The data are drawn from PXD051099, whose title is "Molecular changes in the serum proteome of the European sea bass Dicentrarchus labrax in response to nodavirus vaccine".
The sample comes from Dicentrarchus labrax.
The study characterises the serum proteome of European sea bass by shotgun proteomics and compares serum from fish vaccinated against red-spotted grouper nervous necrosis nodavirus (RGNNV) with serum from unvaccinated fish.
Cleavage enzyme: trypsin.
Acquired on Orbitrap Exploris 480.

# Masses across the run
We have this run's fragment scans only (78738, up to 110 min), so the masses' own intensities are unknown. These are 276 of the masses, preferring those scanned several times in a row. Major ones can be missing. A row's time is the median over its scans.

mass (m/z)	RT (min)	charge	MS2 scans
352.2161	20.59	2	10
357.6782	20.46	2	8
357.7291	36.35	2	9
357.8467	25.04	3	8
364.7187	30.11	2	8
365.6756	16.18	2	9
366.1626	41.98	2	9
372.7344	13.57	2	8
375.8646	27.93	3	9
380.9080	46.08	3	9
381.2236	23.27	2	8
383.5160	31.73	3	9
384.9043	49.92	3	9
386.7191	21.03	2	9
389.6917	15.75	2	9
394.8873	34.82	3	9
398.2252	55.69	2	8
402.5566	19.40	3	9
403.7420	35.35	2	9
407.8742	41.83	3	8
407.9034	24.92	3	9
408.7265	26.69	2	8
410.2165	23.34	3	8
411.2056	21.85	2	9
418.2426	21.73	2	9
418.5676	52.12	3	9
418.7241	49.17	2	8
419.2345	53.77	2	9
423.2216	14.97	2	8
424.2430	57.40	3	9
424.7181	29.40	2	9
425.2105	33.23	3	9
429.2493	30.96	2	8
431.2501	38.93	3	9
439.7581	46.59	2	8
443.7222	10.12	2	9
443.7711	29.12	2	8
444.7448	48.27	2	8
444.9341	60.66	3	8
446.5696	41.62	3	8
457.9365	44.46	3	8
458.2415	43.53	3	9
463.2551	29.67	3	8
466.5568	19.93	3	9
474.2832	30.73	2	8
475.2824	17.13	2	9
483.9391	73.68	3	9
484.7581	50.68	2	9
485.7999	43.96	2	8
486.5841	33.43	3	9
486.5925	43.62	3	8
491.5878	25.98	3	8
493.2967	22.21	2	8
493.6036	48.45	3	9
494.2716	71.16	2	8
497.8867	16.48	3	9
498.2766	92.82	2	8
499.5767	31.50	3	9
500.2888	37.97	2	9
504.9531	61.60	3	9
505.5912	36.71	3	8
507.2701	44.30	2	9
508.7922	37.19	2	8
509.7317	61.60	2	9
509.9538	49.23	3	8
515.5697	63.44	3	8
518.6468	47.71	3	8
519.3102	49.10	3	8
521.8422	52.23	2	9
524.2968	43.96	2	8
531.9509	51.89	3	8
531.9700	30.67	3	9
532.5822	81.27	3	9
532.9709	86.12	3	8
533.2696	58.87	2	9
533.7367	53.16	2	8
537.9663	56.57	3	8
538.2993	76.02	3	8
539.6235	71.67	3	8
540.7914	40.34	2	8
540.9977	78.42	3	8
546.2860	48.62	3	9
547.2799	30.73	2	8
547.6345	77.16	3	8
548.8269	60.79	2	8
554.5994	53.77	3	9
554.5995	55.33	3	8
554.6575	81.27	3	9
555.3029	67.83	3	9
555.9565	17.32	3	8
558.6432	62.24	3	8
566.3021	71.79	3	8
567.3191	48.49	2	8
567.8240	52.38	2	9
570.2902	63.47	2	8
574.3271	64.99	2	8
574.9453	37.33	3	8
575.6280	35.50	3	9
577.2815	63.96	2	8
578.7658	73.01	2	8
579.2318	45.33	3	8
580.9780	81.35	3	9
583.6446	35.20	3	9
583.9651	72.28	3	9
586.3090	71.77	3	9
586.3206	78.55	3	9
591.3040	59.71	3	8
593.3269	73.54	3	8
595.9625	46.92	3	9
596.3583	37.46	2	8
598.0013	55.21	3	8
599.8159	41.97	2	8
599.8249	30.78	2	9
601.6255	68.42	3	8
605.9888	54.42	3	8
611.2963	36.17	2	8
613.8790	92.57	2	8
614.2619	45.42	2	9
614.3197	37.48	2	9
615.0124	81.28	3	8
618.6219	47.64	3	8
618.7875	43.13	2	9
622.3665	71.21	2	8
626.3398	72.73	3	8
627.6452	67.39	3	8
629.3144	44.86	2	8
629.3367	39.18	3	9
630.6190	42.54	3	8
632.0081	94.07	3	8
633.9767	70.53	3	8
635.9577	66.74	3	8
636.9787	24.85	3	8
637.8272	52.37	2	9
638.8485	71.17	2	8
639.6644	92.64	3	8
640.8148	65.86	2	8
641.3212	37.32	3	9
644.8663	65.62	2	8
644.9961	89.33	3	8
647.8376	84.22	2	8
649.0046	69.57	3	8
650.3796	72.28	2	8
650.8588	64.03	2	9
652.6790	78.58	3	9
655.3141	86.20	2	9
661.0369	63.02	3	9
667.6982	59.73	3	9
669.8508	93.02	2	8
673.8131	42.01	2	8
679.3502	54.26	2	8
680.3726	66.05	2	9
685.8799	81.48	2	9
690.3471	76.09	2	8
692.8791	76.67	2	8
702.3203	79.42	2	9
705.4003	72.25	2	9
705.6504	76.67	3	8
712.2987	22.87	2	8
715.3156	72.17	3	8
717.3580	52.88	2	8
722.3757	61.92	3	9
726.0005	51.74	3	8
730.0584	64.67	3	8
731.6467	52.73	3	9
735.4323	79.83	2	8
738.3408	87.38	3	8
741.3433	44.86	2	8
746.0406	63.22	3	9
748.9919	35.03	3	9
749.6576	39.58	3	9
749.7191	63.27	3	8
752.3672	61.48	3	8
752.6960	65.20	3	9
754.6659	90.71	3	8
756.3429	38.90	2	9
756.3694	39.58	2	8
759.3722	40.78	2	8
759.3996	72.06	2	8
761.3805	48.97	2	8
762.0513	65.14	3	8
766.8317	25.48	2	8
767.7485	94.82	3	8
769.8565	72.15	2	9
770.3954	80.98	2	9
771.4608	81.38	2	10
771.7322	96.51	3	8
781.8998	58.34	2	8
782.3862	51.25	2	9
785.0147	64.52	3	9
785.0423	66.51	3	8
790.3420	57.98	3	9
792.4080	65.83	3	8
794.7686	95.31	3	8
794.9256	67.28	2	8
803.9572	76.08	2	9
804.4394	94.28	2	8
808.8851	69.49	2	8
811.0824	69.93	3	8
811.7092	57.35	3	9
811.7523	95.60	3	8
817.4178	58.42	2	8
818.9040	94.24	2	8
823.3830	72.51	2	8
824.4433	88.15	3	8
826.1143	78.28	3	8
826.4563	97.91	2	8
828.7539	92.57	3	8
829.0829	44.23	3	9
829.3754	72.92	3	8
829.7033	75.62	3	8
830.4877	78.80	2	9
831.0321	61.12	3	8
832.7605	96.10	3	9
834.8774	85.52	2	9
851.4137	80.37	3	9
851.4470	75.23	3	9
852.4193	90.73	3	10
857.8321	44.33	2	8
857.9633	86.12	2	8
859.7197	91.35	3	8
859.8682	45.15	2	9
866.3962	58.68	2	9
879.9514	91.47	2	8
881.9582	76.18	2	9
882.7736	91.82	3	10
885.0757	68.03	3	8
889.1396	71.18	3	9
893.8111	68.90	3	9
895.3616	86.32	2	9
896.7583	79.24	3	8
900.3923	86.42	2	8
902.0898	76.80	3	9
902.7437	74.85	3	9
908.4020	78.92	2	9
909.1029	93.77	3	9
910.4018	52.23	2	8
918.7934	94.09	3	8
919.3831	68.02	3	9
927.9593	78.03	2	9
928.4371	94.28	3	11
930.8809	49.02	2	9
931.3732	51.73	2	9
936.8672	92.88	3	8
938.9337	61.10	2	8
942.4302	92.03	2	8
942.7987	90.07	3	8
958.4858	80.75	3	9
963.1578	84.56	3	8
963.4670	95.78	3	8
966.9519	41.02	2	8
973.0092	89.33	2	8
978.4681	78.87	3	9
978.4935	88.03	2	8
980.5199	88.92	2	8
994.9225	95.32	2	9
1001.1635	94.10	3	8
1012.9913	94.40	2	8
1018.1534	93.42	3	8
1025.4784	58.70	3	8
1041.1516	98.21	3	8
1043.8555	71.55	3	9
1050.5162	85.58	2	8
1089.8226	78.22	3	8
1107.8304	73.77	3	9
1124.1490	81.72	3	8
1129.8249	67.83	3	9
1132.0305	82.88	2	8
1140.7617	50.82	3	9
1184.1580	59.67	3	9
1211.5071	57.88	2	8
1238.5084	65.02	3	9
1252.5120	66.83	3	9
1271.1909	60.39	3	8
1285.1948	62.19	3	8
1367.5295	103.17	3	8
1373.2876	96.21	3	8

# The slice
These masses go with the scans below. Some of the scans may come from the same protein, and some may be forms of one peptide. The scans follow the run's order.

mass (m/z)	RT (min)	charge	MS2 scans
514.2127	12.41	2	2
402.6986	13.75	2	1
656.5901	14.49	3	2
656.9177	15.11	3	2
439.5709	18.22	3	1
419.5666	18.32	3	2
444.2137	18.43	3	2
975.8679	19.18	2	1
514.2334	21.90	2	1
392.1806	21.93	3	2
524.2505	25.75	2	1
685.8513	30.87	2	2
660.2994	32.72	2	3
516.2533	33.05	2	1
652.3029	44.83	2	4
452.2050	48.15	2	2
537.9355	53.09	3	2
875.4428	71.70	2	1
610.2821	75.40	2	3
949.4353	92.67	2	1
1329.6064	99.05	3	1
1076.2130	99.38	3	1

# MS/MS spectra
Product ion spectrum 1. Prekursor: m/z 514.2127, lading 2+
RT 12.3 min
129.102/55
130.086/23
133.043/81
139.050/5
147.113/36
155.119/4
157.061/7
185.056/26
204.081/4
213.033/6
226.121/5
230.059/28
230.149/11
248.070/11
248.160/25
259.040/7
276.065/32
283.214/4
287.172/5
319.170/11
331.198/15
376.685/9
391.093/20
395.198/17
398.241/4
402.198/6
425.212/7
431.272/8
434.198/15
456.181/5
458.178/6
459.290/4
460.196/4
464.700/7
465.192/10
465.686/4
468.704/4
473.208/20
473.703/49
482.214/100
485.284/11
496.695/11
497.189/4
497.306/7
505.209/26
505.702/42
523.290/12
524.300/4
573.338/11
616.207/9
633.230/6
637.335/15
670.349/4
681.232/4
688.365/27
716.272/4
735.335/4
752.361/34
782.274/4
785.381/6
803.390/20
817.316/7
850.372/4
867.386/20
Likeliest peptide: C[Carbamidomethyl]DDNKM[Oxidation]TK
Confidence: confident
From: Complement component 6, duplicate 2 (LOC127370008, A0A8P4KJ15)
Annotation: 147.113 is y1 +K | 248.160 is y2 +T | 395.198 is y3 +M[Oxidation] | 523.290 is y4 +K | 637.335 is y5 +N | 319.170 is y5^2+ | 752.361 is y6 +D | 376.685 is y6^2+ | 867.386 is y7 +D | 434.198 is y7^2+ | 276.065 is b2 +C[Carbamidomethyl]D | 391.093 is b3 +D | 633.230 is b5 +NK | 129.102 is y1-H2O | 130.086 is y1-NH3 | 230.149 is y2-H2O | 331.198 is y3-CH4SO | 459.290 is y4-CH4SO | 573.338 is y5-CH4SO | 287.172 is y5-CH4SO^2+ | 688.365 is y6-CH4SO | 735.335 is y6-NH3 | 803.390 is y7-CH4SO | 402.198 is y7-CH4SO^2+ | 616.207 is b5-NH3 | 716.272 is b6-CH4SO | 817.316 is b7-CH4SO | 133.043 is a1 | 248.070 is a2 | 482.214 is p-CH4SO^2+ | 505.209 is p-H2O^2+ | 505.702 is p-NH3^2+

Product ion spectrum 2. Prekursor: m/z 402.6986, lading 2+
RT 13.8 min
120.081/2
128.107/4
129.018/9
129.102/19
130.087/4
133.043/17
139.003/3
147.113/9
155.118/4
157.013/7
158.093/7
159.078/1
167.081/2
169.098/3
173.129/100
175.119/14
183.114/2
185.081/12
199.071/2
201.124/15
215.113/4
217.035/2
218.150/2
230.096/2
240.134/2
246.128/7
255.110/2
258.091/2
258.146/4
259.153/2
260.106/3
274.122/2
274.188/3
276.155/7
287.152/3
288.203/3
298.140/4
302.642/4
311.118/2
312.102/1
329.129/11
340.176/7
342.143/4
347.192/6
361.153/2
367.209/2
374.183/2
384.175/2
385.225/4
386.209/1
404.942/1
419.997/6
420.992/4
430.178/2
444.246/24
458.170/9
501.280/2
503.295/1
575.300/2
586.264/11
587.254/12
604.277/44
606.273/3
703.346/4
Likeliest peptide: TVC[Carbamidomethyl]PAEK
Confidence: confident
From: Complement component 6, duplicate 2 (LOC127370008, A0A8P4KJ15)
Annotation: 147.113 is y1 +K | 276.155 is y2 +E | 347.192 is y3 +A | 444.246 is y4 +P | 604.277 is y5 +C[Carbamidomethyl] | 302.642 is y5^2+ | 703.346 is y6 +V | 201.124 is b2 +TV | 361.153 is b3 +C[Carbamidomethyl] | 129.102 is y1-H2O | 130.087 is y1-NH3 | 258.146 is y2-H2O | 586.264 is y5-H2O | 587.254 is y5-NH3 | 183.114 is b2-H2O | 173.129 is a2 | 169.098 is internal PA | 230.096 is internal C[Carbamidomethyl]P-CO | 258.091 is internal C[Carbamidomethyl]P | 260.106 is internal VC[Carbamidomethyl] | 298.140 is internal PAE | 329.129 is internal C[Carbamidomethyl]PA | 458.170 is internal C[Carbamidomethyl]PAE | 133.043 is imm C(cam)

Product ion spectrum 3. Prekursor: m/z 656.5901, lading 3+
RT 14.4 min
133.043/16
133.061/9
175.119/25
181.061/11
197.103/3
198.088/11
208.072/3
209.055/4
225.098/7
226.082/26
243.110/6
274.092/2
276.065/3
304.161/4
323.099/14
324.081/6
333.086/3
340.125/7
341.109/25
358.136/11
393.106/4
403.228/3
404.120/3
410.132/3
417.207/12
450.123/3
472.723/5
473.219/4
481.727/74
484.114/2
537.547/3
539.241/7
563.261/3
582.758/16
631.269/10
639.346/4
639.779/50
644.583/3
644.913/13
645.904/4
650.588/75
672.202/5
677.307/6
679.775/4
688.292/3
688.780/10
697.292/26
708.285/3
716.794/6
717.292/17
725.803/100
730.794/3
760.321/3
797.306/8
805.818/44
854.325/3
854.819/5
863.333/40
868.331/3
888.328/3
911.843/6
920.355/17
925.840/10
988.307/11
Likeliest peptide: QNDC[Carbamidomethyl]GDNSDERNC[Carbamidomethyl]VER
Confidence: confident
From: Complement component 6, duplicate 2 (LOC127370008, A0A8P4KJ15)
Annotation: 175.119 is y1 +R | 304.161 is y2 +E | 403.228 is y3 +V | 563.261 is y4 +C[Carbamidomethyl] | 677.307 is y5 +N | 417.207 is y6^2+ +R | 481.727 is y7^2+ +E | 539.241 is y8^2+ +D | 582.758 is y9^2+ +S | 639.779 is y10^2+ +N | 697.292 is y11^2+ +D | 725.803 is y12^2+ +G | 805.818 is y13^2+ +C[Carbamidomethyl] | 537.547 is y13^3+ | 863.333 is y14^2+ +D | 920.355 is y15^2+ +N | 243.110 is b2 +QN | 358.136 is b3 +D | 472.723 is y7-H2O^2+ | 473.219 is y7-NH3^2+ | 631.269 is y10-NH3^2+ | 688.292 is y11-H2O^2+ | 688.780 is y11-NH3^2+ | 716.794 is y12-H2O^2+ | 717.292 is y12-NH3^2+ | 797.306 is y13-NH3^2+ | 854.325 is y14-H2O^2+ | 854.819 is y14-NH3^2+ | 911.843 is y15-NH3^2+ | 225.098 is b2-H2O | 226.082 is b2-NH3 | 340.125 is b3-H2O | 341.109 is b3-NH3 | 672.202 is b6-H2O | 988.307 is b9-H2O | 888.328 is b15-H2O^2+ | 650.588 is p-H2O^3+ | 276.065 is internal DC[Carbamidomethyl] | 333.086 is internal DC[Carbamidomethyl]G | 133.043 is imm C(cam)

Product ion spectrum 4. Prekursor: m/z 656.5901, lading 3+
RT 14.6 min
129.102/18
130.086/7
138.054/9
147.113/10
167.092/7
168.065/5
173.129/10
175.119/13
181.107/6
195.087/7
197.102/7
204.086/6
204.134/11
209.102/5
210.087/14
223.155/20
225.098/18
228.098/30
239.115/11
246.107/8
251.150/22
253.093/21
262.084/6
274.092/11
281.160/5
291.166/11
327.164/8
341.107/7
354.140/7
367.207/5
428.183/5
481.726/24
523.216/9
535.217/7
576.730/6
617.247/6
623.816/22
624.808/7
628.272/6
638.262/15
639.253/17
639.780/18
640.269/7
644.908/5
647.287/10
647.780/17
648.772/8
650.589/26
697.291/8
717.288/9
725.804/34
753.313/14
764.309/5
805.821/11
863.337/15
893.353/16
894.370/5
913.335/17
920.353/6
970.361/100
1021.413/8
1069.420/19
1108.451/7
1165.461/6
The same precursor as scan 3 and at about the same time. The peaks in common include scan 3's y1, y7^2+, y10^2+, y11^2+, y12^2+, y13^2+, y14^2+ and y15^2+.
Likeliest peptide: QNDC[Carbamidomethyl]GDNSDERNC[Carbamidomethyl]VER
Confidence: confident
From: Complement component 6, duplicate 2 (LOC127370008, A0A8P4KJ15)
Annotation: 175.119 is y1 +R | 481.726 is y7^2+ | 639.780 is y10^2+ +NSD | 697.291 is y11^2+ +D | 725.804 is y12^2+ +G | 805.821 is y13^2+ +C[Carbamidomethyl] | 863.337 is y14^2+ +D | 920.353 is y15^2+ +N | 717.288 is y12-NH3^2+ | 225.098 is b2-H2O | 341.107 is b3-NH3 | 650.589 is p-H2O^3+

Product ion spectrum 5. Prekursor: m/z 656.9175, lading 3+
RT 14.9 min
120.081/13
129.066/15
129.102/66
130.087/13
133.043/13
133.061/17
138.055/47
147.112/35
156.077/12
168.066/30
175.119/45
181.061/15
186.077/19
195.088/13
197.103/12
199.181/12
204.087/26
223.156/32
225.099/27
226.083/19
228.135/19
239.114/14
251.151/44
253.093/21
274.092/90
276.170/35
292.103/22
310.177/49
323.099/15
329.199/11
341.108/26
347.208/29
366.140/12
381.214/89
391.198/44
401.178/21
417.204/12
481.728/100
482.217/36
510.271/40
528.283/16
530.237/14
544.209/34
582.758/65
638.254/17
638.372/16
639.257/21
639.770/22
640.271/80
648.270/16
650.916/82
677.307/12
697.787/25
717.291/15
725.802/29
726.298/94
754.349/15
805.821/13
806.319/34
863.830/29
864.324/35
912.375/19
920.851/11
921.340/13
Relative to scan 3, this peptide measures about 0.98 Da heavier. Recurring here: that scan's y1, y5, y6^2+, y7^2+ and y9^2+. Shifted by that mass, divided by the ion's charge: that scan's y10^2+ to 640.271, y11^2+ to 697.787, y12^2+ to 726.298, y13^2+ to 806.319, y14^2+ to 863.830.
Likeliest peptide: QNDC[Carbamidomethyl]GDN[Deamidated]SDERNC[Carbamidomethyl]VER
Confidence: confident
From: Complement component 6, duplicate 2 (LOC127370008, A0A8P4KJ15)
Annotation: 175.119 is y1 +R | 677.307 is y5 | 417.204 is y6^2+ +R | 481.728 is y7^2+ +E | 582.758 is y9^2+ +SD | 640.271 is y10^2+ +N[Deamidated] | 697.787 is y11^2+ +D | 726.298 is y12^2+ +G | 806.319 is y13^2+ +C[Carbamidomethyl] | 863.830 is y14^2+ +D | 920.851 is y15^2+ +N | 530.237 is y8-H2O^2+ | 717.291 is y12-H2O^2+ | 225.099 is b2-H2O | 226.083 is b2-NH3 | 341.108 is b3-NH3 | 650.916 is p-H2O^3+ | 401.178 is internal DER | 133.043 is imm C(cam) | 864.324 is y14^2+ iso1

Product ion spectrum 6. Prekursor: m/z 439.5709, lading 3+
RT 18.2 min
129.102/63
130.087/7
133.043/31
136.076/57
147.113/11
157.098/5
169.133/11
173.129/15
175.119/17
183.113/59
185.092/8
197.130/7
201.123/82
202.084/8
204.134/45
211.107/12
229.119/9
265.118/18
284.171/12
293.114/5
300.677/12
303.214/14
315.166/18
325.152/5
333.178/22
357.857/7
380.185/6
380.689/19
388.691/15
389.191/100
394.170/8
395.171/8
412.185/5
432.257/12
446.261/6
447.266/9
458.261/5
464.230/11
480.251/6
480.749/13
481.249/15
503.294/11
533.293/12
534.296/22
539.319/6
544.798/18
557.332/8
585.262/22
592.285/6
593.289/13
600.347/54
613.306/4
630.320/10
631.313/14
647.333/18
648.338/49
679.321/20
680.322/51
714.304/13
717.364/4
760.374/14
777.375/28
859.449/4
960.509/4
Likeliest peptide: DLKTVC[Carbamidomethyl]PAEKR
Confidence: confident
From: Complement component 6, duplicate 2 (LOC127370008, A0A8P4KJ15)
Annotation: 175.119 is y1 +R | 303.214 is y2 +K | 432.257 is y3 +E | 503.294 is y4 +A | 600.347 is y5 +P | 300.677 is y5^2+ | 760.374 is y6 +C[Carbamidomethyl] | 380.689 is y6^2+ | 859.449 is y7 +V | 480.749 is y8^2+ +T | 544.798 is y9^2+ +K | 229.119 is b2 +DL | 458.261 is b4 +KT | 557.332 is b5 +V | 717.364 is b6 +C[Carbamidomethyl] | 211.107 is b2-H2O | 539.319 is b5-H2O | 201.123 is a2 | 133.043 is imm C(cam) | 481.249 is y8^2+ iso1

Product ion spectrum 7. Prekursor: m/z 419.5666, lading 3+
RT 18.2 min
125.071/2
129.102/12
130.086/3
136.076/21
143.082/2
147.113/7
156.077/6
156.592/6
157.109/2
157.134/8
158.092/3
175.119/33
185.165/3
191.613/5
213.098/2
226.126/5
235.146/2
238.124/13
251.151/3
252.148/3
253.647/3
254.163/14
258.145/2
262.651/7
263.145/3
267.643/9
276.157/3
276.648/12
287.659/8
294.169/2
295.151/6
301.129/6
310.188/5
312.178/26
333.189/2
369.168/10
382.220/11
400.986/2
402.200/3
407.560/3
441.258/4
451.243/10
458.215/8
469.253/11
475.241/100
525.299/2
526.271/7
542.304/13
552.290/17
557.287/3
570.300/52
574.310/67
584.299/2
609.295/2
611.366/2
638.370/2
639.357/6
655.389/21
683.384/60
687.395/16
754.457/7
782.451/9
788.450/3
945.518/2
Likeliest peptide: RPQSTLVYHR
Confidence: confident
From: Complement component 6, duplicate 2 (LOC127370008, A0A8P4KJ15)
Annotation: 175.119 is y1 +R | 312.178 is y2 +H | 156.592 is y2^2+ | 475.241 is y3 +Y | 238.124 is y3^2+ | 574.310 is y4 +V | 287.659 is y4^2+ | 687.395 is y5 +L | 788.450 is y6 +T | 254.163 is b2 +RP | 382.220 is b3 +Q | 191.613 is b3^2+ | 469.253 is b4 +S | 570.300 is b5 +T | 683.384 is b6 +L | 782.451 is b7 +V | 945.518 is b8 +Y | 157.109 is y1-H2O | 158.092 is y1-NH3 | 294.169 is y2-H2O | 295.151 is y2-NH3 | 458.215 is y3-NH3 | 557.287 is y4-NH3 | 451.243 is b4-H2O | 226.126 is b4-H2O^2+ | 552.290 is b5-H2O | 276.648 is b5-H2O^2+ | 333.189 is b6-H2O^2+ | 441.258 is a4 | 542.304 is a5 | 655.389 is a6 | 754.457 is a7 | 301.129 is internal YH | 136.076 is imm Y

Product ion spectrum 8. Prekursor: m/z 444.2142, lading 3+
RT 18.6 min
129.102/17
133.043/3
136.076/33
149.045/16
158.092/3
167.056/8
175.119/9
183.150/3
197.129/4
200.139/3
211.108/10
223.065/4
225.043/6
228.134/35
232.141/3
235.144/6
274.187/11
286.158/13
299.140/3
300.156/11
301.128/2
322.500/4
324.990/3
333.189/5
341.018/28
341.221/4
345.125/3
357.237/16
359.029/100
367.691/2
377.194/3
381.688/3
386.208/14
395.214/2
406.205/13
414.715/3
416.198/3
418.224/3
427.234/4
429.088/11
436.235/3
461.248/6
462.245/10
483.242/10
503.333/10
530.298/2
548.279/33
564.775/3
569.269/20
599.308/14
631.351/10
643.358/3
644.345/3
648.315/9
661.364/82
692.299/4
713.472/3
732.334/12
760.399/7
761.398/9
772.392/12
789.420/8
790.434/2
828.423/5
Likeliest peptide: RFGTHYYSSGR
Confidence: confident
From: Complement component 6, duplicate 2 (LOC127370008, A0A8P4KJ15)
Annotation: 175.119 is y1 +R | 232.141 is y2 +G | 406.205 is y4 +SS | 569.269 is y5 +Y | 732.334 is y6 +Y | 462.245 is b4 | 599.308 is b5 +H | 300.156 is b5^2+ | 381.688 is b6^2+ +Y | 158.092 is y1-NH3 | 136.076 is imm Y
Probably co-isolated: VQLSQTGR (2+, m/z 444.75): 228.134 is b2 | 333.189 is y3 | 341.221 is b3 | 461.248 is y4 | 548.279 is y5 | 661.364 is y6 | 789.420 is y7

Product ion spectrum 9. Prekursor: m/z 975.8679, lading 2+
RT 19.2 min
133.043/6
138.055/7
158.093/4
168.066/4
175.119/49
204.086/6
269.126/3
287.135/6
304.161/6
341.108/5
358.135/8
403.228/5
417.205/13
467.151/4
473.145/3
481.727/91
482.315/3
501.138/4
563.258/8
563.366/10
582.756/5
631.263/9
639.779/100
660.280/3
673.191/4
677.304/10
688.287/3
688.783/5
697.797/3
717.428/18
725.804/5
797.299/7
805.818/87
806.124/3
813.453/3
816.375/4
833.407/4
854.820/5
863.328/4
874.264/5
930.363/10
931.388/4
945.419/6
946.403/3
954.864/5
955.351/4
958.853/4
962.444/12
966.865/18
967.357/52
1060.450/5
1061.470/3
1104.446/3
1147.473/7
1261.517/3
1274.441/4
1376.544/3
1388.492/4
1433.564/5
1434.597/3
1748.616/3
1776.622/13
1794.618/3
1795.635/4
Compared with scan 3, this peptide measures about 17.03 Da lighter. The peaks in common include scan 3's y3, y4, y5, y9^2+, y10^2+, y12^2+, y13^2+ and y14^2+. Moved by the same mass: that scan's b3 to 341.108.
Likeliest peptide: [Gln->pyro-Glu]-QNDC[Carbamidomethyl]GDNSDERNC[Carbamidomethyl]VER
Confidence: confident
From: Complement component 6, duplicate 2 (LOC127370008, A0A8P4KJ15)
Annotation: 175.119 is y1 +R | 304.161 is y2 +E | 403.228 is y3 +V | 563.258 is y4 +C[Carbamidomethyl] | 677.304 is y5 +N | 833.407 is y6 +R | 962.444 is y7 +E | 582.756 is y9^2+ +SD | 639.779 is y10^2+ +N | 725.804 is y12^2+ +GD | 805.818 is y13^2+ +C[Carbamidomethyl] | 863.328 is y14^2+ +D | 341.108 is b3 +[Gln->pyro-Glu]-QND | 501.138 is b4 +C[Carbamidomethyl] | 673.191 is b6 +GD | 874.264 is b8 +NS | 1274.441 is b11 +DER | 1388.492 is b12 +N | 1776.622 is b15 +C[Carbamidomethyl]VE | 158.093 is y1-NH3 | 287.135 is y2-NH3 | 660.280 is y5-NH3 | 816.375 is y6-NH3 | 945.419 is y7-NH3 | 1060.450 is y8-NH3 | 1147.473 is y9-NH3 | 1261.517 is y10-NH3 | 631.263 is y10-NH3^2+ | 1376.544 is y11-NH3 | 688.287 is y11-H2O^2+ | 688.783 is y11-NH3^2+ | 1433.564 is y12-NH3 | 797.299 is y13-NH3^2+ | 854.820 is y14-NH3^2+ | 473.145 is a4 | 1748.616 is a15 | 966.865 is p-H2O^2+ | 967.357 is p-NH3^2+ | 133.043 is imm C(cam)

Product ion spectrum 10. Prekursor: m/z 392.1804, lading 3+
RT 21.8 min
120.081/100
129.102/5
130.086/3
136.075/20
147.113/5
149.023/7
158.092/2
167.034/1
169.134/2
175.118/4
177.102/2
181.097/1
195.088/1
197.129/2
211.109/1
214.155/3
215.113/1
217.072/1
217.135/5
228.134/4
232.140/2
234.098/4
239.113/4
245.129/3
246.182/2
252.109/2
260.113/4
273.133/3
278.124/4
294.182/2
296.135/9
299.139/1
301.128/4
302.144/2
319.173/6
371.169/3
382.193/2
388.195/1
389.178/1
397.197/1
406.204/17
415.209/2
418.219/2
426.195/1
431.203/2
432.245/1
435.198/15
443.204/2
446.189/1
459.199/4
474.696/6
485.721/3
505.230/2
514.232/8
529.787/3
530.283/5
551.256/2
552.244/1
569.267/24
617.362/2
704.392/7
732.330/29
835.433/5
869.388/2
Compared with scan 8, the neutral mass is about 156.10 Da lighter. The peaks in common include that scan's y1, y2, y4, y5 and y6. Moved by the same mass: that scan's b5 to 443.204 (b4 here).
Likeliest peptide: FGTHYYSSGR
Confidence: confident
From: Complement component 6, duplicate 2 (LOC127370008, A0A8P4KJ15)
Annotation: 175.118 is y1 +R | 232.140 is y2 +G | 319.173 is y3 +S | 406.204 is y4 +S | 569.267 is y5 +Y | 732.330 is y6 +Y | 869.388 is y7 +H | 435.198 is y7^2+ | 485.721 is y8^2+ +T | 514.232 is y9^2+ +G | 443.204 is b4 | 158.092 is y1-NH3 | 215.113 is y2-NH3 | 302.144 is y3-NH3 | 388.195 is y4-H2O | 389.178 is y4-NH3 | 551.256 is y5-H2O | 552.244 is y5-NH3 | 426.195 is y7-H2O^2+ | 505.230 is y9-H2O^2+ | 177.102 is a2 | 415.209 is a4 | 239.113 is internal TH | 273.133 is internal HY-CO | 278.124 is internal GTH-H2O | 296.135 is internal GTH | 301.128 is internal HY | 459.199 is internal GTHY | 120.081 is imm F | 136.075 is imm Y

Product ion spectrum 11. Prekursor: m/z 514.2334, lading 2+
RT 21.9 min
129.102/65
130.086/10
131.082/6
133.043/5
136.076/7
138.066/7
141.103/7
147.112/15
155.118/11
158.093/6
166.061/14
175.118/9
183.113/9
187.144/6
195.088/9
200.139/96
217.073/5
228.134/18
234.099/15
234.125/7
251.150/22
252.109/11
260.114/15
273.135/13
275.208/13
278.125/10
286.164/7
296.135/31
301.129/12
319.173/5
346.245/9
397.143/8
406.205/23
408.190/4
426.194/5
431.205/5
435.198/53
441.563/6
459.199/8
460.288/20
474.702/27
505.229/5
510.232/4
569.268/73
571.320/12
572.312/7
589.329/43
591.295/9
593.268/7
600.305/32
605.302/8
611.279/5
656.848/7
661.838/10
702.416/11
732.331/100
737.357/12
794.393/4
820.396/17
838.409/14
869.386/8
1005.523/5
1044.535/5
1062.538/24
Against scan 10, this peptide measures about 147.07 Da lighter. Shared peaks include that scan's y1, y3, y4, y5, y6, y7 and y7^2+. Shifted by that mass: that scan's b4 to 296.135 (b3 here).
Likeliest peptide: GTHYYSSGR
Confidence: confident
From: Complement component 6, duplicate 2 (LOC127370008, A0A8P4KJ15)
Annotation: 175.118 is y1 +R | 319.173 is y3 +SG | 406.205 is y4 +S | 569.268 is y5 +Y | 732.331 is y6 +Y | 869.386 is y7 +H | 435.198 is y7^2+ | 296.135 is b3 +GTH | 459.199 is b4 +Y | 158.093 is y1-NH3 | 426.194 is y7-H2O^2+ | 278.125 is b3-H2O | 131.082 is a2 | 431.205 is a4 | 505.229 is p-H2O^2+ | 136.076 is imm Y

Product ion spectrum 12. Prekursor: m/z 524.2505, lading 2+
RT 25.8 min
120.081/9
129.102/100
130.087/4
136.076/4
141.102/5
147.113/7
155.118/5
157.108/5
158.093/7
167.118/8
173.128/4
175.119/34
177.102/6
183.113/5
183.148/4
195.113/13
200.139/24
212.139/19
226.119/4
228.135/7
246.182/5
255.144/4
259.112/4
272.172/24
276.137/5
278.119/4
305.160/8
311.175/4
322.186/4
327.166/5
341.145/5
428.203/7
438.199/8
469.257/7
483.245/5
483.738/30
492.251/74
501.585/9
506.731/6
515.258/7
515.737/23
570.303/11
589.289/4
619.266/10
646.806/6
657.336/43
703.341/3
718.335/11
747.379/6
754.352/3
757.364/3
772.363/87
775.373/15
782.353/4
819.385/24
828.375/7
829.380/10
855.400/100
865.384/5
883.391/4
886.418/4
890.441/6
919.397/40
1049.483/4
Likeliest peptide: KM[Oxidation]DSTFFR
Confidence: confident
From: Complement component 6, duplicate 2 (LOC127370008, A0A8P4KJ15)
Annotation: 175.119 is y1 +R | 322.186 is y2 +F | 469.257 is y3 +F | 570.303 is y4 +T | 657.336 is y5 +S | 772.363 is y6 +D | 919.397 is y7 +M[Oxidation] | 276.137 is b2 +KM[Oxidation] | 157.108 is y1-H2O | 158.093 is y1-NH3 | 305.160 is y2-NH3 | 754.352 is y6-H2O | 855.400 is y7-CH4SO | 212.139 is b2-CH4SO | 259.112 is b2-NH3 | 327.166 is b3-CH4SO | 492.251 is p-CH4SO^2+ | 515.737 is p-NH3^2+ | 120.081 is imm F

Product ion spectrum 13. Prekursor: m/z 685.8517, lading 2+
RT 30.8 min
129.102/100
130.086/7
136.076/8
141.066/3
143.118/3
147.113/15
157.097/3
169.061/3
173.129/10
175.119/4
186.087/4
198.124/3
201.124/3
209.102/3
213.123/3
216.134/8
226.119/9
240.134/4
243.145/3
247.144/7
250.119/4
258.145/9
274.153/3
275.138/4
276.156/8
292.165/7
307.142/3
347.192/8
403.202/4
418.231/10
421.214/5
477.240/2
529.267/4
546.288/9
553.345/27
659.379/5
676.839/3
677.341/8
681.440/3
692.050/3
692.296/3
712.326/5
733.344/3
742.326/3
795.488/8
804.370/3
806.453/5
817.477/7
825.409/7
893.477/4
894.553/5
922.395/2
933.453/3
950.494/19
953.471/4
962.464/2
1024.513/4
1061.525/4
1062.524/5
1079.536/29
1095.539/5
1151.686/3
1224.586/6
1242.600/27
Likeliest peptide: KYEGSFIQAAEK
Confidence: confident
From: Complement component 6, duplicate 2 (LOC127370008, A0A8P4KJ15)
Annotation: 147.113 is y1 +K | 276.156 is y2 +E | 347.192 is y3 +A | 418.231 is y4 +A | 546.288 is y5 +Q | 659.379 is y6 +I | 893.477 is y8 +SF | 950.494 is y9 +G | 1079.536 is y10 +E | 1242.600 is y11 +Y | 292.165 is b2 +KY | 421.214 is b3 +E | 712.326 is b6 +GSF | 825.409 is b7 +I | 953.471 is b8 +Q | 477.240 is b8^2+ | 1024.513 is b9 +A | 1095.539 is b10 +A | 1224.586 is b11 +E | 129.102 is y1-H2O | 130.086 is y1-NH3 | 258.145 is y2-H2O | 529.267 is y5-NH3 | 1061.525 is y10-H2O | 1062.524 is y10-NH3 | 274.153 is b2-H2O | 275.138 is b2-NH3 | 403.202 is b3-H2O | 676.839 is p-H2O^2+ | 677.341 is p-NH3^2+ | 136.076 is imm Y

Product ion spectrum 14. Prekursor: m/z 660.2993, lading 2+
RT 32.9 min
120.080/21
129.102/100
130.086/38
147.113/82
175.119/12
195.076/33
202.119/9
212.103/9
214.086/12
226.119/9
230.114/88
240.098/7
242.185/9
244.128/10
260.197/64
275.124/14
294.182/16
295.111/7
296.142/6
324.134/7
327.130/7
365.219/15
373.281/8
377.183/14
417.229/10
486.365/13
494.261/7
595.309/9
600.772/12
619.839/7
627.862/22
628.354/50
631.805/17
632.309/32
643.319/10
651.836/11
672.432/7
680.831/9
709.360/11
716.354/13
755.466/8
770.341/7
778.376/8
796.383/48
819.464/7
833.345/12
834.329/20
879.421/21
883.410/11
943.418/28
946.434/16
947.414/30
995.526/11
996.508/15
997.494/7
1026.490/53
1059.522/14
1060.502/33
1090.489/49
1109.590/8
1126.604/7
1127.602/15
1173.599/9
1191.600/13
Likeliest peptide: TQFM[Oxidation]SNTEAFK
Confidence: confident
From: Complement component 6, duplicate 2 (LOC127370008, A0A8P4KJ15)
Annotation: 147.113 is y1 +K | 294.182 is y2 +F | 365.219 is y3 +A | 494.261 is y4 +E | 595.309 is y5 +T | 796.383 is y7 +SN | 943.418 is y8 +M[Oxidation] | 1090.489 is y9 +F | 230.114 is b2 +TQ | 377.183 is b3 +F | 129.102 is y1-H2O | 130.086 is y1-NH3 | 778.376 is y7-H2O | 879.421 is y8-CH4SO | 1026.490 is y9-CH4SO | 600.772 is y10-H2O^2+ | 212.103 is b2-H2O | 202.119 is a2 | 120.080 is imm F
Probably co-isolated: KDQQM[Oxidation]ADLILK (2+, m/z 659.86): 244.128 is b2 | 260.197 is y2 | 373.281 is y3 | 486.365 is y4 | 672.432 is y6 | 819.464 is y7 | 833.345 is b7 | 946.434 is b8 | 1059.522 is b9

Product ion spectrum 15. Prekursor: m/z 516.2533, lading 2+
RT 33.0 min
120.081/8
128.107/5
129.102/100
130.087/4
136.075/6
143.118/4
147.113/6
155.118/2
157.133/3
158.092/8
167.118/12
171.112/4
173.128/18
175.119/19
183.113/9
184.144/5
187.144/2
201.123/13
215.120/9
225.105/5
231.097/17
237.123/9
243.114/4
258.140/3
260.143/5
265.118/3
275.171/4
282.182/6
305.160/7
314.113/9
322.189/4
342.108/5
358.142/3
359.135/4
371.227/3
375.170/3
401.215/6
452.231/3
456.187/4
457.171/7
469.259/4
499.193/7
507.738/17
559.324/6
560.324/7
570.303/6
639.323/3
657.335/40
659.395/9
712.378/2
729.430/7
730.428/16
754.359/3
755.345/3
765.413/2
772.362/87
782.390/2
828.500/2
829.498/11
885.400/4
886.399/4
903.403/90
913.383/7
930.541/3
Relative to scan 12, this peptide measures about 15.99 Da lighter. Shared peaks include that scan's y1, y2, y3, y4, y5 and y6. Shifted by that mass: scan 12's b2 to 260.143, y7 to 903.403.
Likeliest peptide: KMDSTFFR
Confidence: confident
From: Complement component 6, duplicate 2 (LOC127370008, A0A8P4KJ15)
Annotation: 175.119 is y1 +R | 322.189 is y2 +F | 469.259 is y3 +F | 570.303 is y4 +T | 657.335 is y5 +S | 772.362 is y6 +D | 903.403 is y7 +M | 260.143 is b2 +KM | 375.170 is b3 +D | 158.092 is y1-NH3 | 305.160 is y2-NH3 | 452.231 is y3-NH3 | 639.323 is y5-H2O | 754.359 is y6-H2O | 885.400 is y7-H2O | 243.114 is b2-NH3 | 358.142 is b3-NH3 | 507.738 is p-NH3^2+ | 120.081 is imm F

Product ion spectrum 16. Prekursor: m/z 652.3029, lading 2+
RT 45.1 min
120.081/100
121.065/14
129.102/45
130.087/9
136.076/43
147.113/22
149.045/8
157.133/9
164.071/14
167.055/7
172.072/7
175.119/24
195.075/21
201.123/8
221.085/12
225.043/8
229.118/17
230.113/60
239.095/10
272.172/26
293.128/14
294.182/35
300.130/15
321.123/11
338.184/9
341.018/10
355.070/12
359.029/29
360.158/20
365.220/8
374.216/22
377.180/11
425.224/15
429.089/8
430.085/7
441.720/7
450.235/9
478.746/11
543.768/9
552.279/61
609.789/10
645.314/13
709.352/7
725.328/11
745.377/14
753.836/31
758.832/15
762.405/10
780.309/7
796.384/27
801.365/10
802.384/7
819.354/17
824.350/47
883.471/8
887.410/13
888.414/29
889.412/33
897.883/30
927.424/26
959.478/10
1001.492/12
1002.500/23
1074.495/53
Compared with scan 14, this peptide measures about 15.99 Da lighter. Recurring here: scan 14's b2, b3, y1, y2, y3 and y7. Moved by the same mass: scan 14's y8 to 927.424, y9 to 1074.495.
Likeliest peptide: TQFMSNTEAFK
Confidence: confident
From: Complement component 6, duplicate 2 (LOC127370008, A0A8P4KJ15)
Annotation: 147.113 is y1 +K | 294.182 is y2 +F | 365.220 is y3 +A | 709.352 is y6 +NTE | 796.384 is y7 +S | 927.424 is y8 +M | 1074.495 is y9 +F | 230.113 is b2 +TQ | 377.180 is b3 +F | 129.102 is y1-H2O | 130.087 is y1-NH3 | 360.158 is b3-NH3 | 120.081 is imm F

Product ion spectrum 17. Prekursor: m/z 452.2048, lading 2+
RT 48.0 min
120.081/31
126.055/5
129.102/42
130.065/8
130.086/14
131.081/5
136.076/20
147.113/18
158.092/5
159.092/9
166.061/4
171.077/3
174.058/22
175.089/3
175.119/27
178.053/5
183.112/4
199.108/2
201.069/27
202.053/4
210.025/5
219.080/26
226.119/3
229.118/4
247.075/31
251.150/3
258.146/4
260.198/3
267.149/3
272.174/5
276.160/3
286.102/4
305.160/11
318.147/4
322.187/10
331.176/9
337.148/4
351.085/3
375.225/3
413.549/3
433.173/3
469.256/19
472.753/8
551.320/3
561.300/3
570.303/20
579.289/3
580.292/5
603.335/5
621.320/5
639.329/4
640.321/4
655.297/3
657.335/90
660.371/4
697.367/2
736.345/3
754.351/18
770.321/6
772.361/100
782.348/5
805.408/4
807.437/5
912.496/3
Relative to scan 15, the neutral mass is about 128.10 Da lighter. Recurring here: scan 15's y1, y2, y3, y4, y5 and y6. Moved by the same mass: scan 15's b3 to 247.075 (b2 here).
Likeliest peptide: MDSTFFR
Confidence: confident
From: Complement component 6, duplicate 2 (LOC127370008, A0A8P4KJ15)
Annotation: 175.119 is y1 +R | 322.187 is y2 +F | 469.256 is y3 +F | 570.303 is y4 +T | 657.335 is y5 +S | 772.361 is y6 +D | 247.075 is b2 +MD | 158.092 is y1-NH3 | 305.160 is y2-NH3 | 639.329 is y5-H2O | 754.351 is y6-H2O | 219.080 is a2 | 120.081 is imm F

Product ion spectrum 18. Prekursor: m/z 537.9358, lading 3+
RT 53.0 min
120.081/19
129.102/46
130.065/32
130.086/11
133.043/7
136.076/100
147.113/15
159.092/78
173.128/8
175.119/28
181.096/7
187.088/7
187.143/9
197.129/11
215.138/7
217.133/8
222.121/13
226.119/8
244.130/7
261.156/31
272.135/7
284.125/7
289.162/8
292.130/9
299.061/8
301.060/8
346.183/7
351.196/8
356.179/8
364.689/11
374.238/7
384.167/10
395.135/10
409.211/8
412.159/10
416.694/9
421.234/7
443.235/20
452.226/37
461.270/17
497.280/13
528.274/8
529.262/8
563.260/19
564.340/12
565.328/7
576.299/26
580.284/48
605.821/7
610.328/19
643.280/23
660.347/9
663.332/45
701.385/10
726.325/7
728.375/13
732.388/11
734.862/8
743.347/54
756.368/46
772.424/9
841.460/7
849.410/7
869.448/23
Likeliest peptide: LGGHYDLLYQYNR
Confidence: confident
From: Complement component 6, duplicate 2 (LOC127370008, A0A8P4KJ15)
Annotation: 175.119 is y1 +R | 289.162 is y2 +N | 452.226 is y3 +Y | 580.284 is y4 +Q | 743.347 is y5 +Y | 643.280 is b6 | 756.368 is b7 +L | 869.448 is b8 +L | 272.135 is y2-NH3 | 563.260 is y4-NH3 | 726.325 is y5-NH3 | 728.375 is a7 | 841.460 is a8 | 136.076 is imm Y

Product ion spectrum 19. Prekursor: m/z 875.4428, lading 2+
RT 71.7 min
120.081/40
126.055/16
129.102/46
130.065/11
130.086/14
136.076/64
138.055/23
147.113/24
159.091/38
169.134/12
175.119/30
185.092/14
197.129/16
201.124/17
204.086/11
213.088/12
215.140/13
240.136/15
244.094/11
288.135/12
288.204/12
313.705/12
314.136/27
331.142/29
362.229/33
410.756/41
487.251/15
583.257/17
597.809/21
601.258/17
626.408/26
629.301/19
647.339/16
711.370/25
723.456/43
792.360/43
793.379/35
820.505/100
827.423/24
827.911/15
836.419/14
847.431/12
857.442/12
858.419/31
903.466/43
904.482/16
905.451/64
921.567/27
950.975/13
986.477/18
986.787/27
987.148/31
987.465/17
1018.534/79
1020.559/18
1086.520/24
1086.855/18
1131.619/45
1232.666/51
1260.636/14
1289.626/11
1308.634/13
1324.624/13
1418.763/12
Likeliest peptide: ETTWTIILYTEHSR
Confidence: confident
From: Complement component 6, duplicate 2 (LOC127370008, A0A8P4KJ15)
Annotation: 175.119 is y1 +R | 629.301 is y5 | 792.360 is y6 +Y | 905.451 is y7 +L | 1018.534 is y8 +I | 1131.619 is y9 +I | 1232.666 is y10 +T | 213.088 is b2-H2O | 314.136 is b3-H2O | 601.258 is b5-H2O | 136.076 is imm Y | 159.091 is imm W

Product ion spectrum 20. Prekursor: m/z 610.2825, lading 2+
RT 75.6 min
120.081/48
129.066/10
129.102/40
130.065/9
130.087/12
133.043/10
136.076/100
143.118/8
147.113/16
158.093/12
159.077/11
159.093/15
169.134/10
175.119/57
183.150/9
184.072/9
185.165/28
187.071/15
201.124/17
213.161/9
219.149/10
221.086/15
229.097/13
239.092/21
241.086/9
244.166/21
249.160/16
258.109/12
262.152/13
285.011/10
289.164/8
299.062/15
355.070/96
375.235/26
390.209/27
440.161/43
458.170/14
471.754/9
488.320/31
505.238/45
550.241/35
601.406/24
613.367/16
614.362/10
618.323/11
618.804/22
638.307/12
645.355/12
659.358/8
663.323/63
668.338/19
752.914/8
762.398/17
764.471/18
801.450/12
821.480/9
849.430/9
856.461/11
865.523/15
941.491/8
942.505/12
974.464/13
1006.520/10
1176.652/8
Likeliest peptide: C[Pyro-carbamidomethyl]INSVLTC[Carbamidomethyl]NR
Confidence: leaning
From: Complement component 6, duplicate 2 (LOC127370008, A0A8P4KJ15), if the peptide is right
Annotation: 175.119 is y1 +R | 289.164 is y2 +N | 550.241 is y4 +TC[Carbamidomethyl] | 663.323 is y5 +L | 762.398 is y6 +V | 849.430 is y7 +S | 458.170 is b4 | 158.093 is y1-NH3 | 440.161 is b4-H2O | 229.097 is a2 | 133.043 is imm C(cam)

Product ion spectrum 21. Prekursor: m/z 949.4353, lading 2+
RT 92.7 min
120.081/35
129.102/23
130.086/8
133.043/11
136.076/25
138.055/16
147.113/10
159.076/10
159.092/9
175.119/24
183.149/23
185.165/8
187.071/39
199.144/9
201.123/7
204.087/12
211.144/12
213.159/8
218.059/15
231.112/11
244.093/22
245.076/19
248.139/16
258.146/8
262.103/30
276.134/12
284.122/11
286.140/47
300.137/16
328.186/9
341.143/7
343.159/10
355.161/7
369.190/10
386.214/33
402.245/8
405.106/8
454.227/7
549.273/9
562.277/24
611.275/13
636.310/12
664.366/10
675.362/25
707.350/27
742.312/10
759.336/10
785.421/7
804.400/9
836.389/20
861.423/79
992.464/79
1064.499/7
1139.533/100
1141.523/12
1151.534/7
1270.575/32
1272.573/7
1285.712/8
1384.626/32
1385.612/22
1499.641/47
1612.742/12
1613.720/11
Likeliest peptide: GEVLDNMFMGEIC[Carbamidomethyl]NLR
Confidence: confident
From: Complement component 6, duplicate 2 (LOC127370008, A0A8P4KJ15)
Annotation: 175.119 is y1 +R | 402.245 is y3 +NL | 562.277 is y4 +C[Carbamidomethyl] | 675.362 is y5 +I | 804.400 is y6 +E | 861.423 is y7 +G | 992.464 is y8 +M | 1139.533 is y9 +F | 1270.575 is y10 +M | 1384.626 is y11 +N | 1499.641 is y12 +D | 1612.742 is y13 +L | 187.071 is b2 +GE | 286.140 is b3 +V | 759.336 is b7 | 611.275 is b6-NH3 | 742.312 is b7-NH3 | 159.076 is a2 | 258.146 is a3 | 185.165 is internal VL-CO | 213.159 is internal VL | 328.186 is internal VLD | 343.159 is internal LDN | 120.081 is imm F | 133.043 is imm C(cam)

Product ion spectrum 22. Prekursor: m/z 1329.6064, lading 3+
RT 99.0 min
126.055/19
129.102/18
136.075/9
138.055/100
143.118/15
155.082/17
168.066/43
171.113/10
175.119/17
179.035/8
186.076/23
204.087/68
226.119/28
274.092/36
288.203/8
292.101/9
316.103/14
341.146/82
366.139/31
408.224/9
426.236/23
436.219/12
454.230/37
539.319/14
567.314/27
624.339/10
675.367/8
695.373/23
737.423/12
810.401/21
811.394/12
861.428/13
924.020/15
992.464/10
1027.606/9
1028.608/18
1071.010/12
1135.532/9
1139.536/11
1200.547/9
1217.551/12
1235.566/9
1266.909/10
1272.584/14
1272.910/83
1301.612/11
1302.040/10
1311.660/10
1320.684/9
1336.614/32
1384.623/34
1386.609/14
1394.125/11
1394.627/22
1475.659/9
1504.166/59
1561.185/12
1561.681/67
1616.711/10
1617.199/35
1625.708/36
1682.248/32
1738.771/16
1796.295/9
Relative to scan 21, the neutral mass is about 2088.94 Da heavier. Recurring here: that scan's y1, y5, y7, y8, y9 and y11.
Likeliest peptide: VAPGADLLQN[Deamidated]GYDAMAEESRGEVLDNMFMGEIC[Carbamidomethyl]NLR
Confidence: fairly confident
From: Complement component 6, duplicate 2 (LOC127370008, A0A8P4KJ15)
Annotation: 175.119 is y1 +R | 288.203 is y2 +L | 675.367 is y5 +IC[Carbamidomethyl]N | 861.428 is y7 +GE | 992.464 is y8 +M | 1139.536 is y9 +F | 1384.623 is y11 +NM | 1071.010 is y18^2+ | 1135.532 is y19^2+ +E | 1235.566 is y21^2+ +AE | 1336.614 is y23^2+ +AM | 1394.125 is y24^2+ +D | 1475.659 is y25^2+ +Y | 1504.166 is y26^2+ +G | 1561.681 is y27^2+ +N[Deamidated] | 1625.708 is y28^2+ +Q | 1682.248 is y29^2+ +L | 1738.771 is y30^2+ +L | 1796.295 is y31^2+ +D | 1272.910 is y34^3+ +PGA | 171.113 is b2 +VA | 624.339 is b7 | 737.423 is b8 +L | 1616.711 is y28-H2O^2+ | 1617.199 is y28-NH3^2+ | 143.118 is a2 | 226.119 is internal APG | 341.146 is internal PGAD | 454.230 is internal PGADL | 567.314 is internal PGADLL | 136.075 is imm Y | 1394.627 is y24^2+ iso1

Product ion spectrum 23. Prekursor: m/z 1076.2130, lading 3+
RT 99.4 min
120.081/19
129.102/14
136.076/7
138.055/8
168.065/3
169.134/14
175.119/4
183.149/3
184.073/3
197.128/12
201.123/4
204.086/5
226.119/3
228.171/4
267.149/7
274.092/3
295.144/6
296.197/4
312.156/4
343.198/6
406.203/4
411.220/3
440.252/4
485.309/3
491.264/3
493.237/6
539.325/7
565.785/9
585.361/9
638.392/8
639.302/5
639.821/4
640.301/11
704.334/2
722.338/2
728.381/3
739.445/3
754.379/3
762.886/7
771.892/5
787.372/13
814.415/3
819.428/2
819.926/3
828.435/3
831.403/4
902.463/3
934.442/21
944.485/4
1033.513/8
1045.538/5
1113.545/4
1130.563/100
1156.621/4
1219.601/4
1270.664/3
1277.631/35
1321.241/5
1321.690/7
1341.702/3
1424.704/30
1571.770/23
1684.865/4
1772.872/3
Likeliest peptide: VKDPVVTSSGSVNANSLFFFPVFFFSGSSR
Confidence: confident
From: Complement component 6, duplicate 2 (LOC127370008, A0A8P4KJ15)
Annotation: 175.119 is y1 +R | 406.203 is y4 +GSS | 493.237 is y5 +S | 640.301 is y6 +F | 787.372 is y7 +F | 934.442 is y8 +F | 1033.513 is y9 +V | 1130.563 is y10 +P | 565.785 is y10^2+ | 1277.631 is y11 +F | 1424.704 is y12 +F | 1571.770 is y13 +F | 1684.865 is y14 +L | 228.171 is b2 +VK | 343.198 is b3 +D | 440.252 is b4 +P | 539.325 is b5 +V | 638.392 is b6 +V | 1156.621 is b12 | 1270.664 is b13 +N | 1341.702 is b14 +A | 728.381 is b15^2+ +N | 771.892 is b16^2+ +S | 828.435 is b17^2+ +L | 1113.545 is y10-NH3 | 704.334 is y12-NH3^2+ | 762.886 is b16-H2O^2+ | 819.428 is b17-H2O^2+ | 819.926 is b17-NH3^2+ | 169.134 is internal PV-CO | 197.128 is internal PV | 201.123 is internal VT | 267.149 is internal FF-CO | 295.144 is internal FF | 296.197 is internal PVV | 312.156 is internal DPV | 491.264 is internal FFPV | 120.081 is imm F

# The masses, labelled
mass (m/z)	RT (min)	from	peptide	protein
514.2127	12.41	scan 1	C[Carbamidomethyl]DDNKM[Oxidation]TK	Complement component 6, duplicate 2 (A0A8P4KJ15)
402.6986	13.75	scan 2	TVC[Carbamidomethyl]PAEK	Complement component 6, duplicate 2 (A0A8P4KJ15)
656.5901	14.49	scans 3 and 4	QNDC[Carbamidomethyl]GDNSDERNC[Carbamidomethyl]VER	Complement component 6, duplicate 2 (A0A8P4KJ15)
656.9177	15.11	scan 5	QNDC[Carbamidomethyl]GDN[Deamidated]SDERNC[Carbamidomethyl]VER	Complement component 6, duplicate 2 (A0A8P4KJ15)
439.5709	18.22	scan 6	DLKTVC[Carbamidomethyl]PAEKR	Complement component 6, duplicate 2 (A0A8P4KJ15)
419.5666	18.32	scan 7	RPQSTLVYHR	Complement component 6, duplicate 2 (A0A8P4KJ15)
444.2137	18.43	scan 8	RFGTHYYSSGR	Complement component 6, duplicate 2 (A0A8P4KJ15)
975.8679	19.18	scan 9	[Gln->pyro-Glu]-QNDC[Carbamidomethyl]GDNSDERNC[Carbamidomethyl]VER	Complement component 6, duplicate 2 (A0A8P4KJ15)
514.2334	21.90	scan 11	GTHYYSSGR	Complement component 6, duplicate 2 (A0A8P4KJ15)
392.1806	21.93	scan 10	FGTHYYSSGR	Complement component 6, duplicate 2 (A0A8P4KJ15)
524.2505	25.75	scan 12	KM[Oxidation]DSTFFR	Complement component 6, duplicate 2 (A0A8P4KJ15)
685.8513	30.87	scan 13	KYEGSFIQAAEK	Complement component 6, duplicate 2 (A0A8P4KJ15)
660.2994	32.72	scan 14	TQFM[Oxidation]SNTEAFK	Complement component 6, duplicate 2 (A0A8P4KJ15)
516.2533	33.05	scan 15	KMDSTFFR	Complement component 6, duplicate 2 (A0A8P4KJ15)
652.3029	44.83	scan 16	TQFMSNTEAFK	Complement component 6, duplicate 2 (A0A8P4KJ15)
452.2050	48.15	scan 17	MDSTFFR	Complement component 6, duplicate 2 (A0A8P4KJ15)
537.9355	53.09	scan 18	LGGHYDLLYQYNR	Complement component 6, duplicate 2 (A0A8P4KJ15)
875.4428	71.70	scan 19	ETTWTIILYTEHSR	Complement component 6, duplicate 2 (A0A8P4KJ15)
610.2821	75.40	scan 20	C[Pyro-carbamidomethyl]INSVLTC[Carbamidomethyl]NR (uncertain)	Complement component 6, duplicate 2 (A0A8P4KJ15), if the peptide is right
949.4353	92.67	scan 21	GEVLDNMFMGEIC[Carbamidomethyl]NLR	Complement component 6, duplicate 2 (A0A8P4KJ15)
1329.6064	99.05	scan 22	VAPGADLLQN[Deamidated]GYDAMAEESRGEVLDNMFMGEIC[Carbamidomethyl]NLR	Complement component 6, duplicate 2 (A0A8P4KJ15)
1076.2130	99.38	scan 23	VKDPVVTSSGSVNANSLFFFPVFFFSGSSR	Complement component 6, duplicate 2 (A0A8P4KJ15)

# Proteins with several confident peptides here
- Scans 1, 2, 3, 4, 5, 6, 7, 8, 9, 10, 11, 12, 13, 14, 15, 16, 17, 18, 19, 21, 22 and 23: 17 peptides of Complement component 6, duplicate 2 (LOC127370008, A0A8P4KJ15). These scans cover residues 162-234, 268-308, 312-319, 365-388, 408-421 and 425-444 of its 941 residues. Scan 20 may belong here too.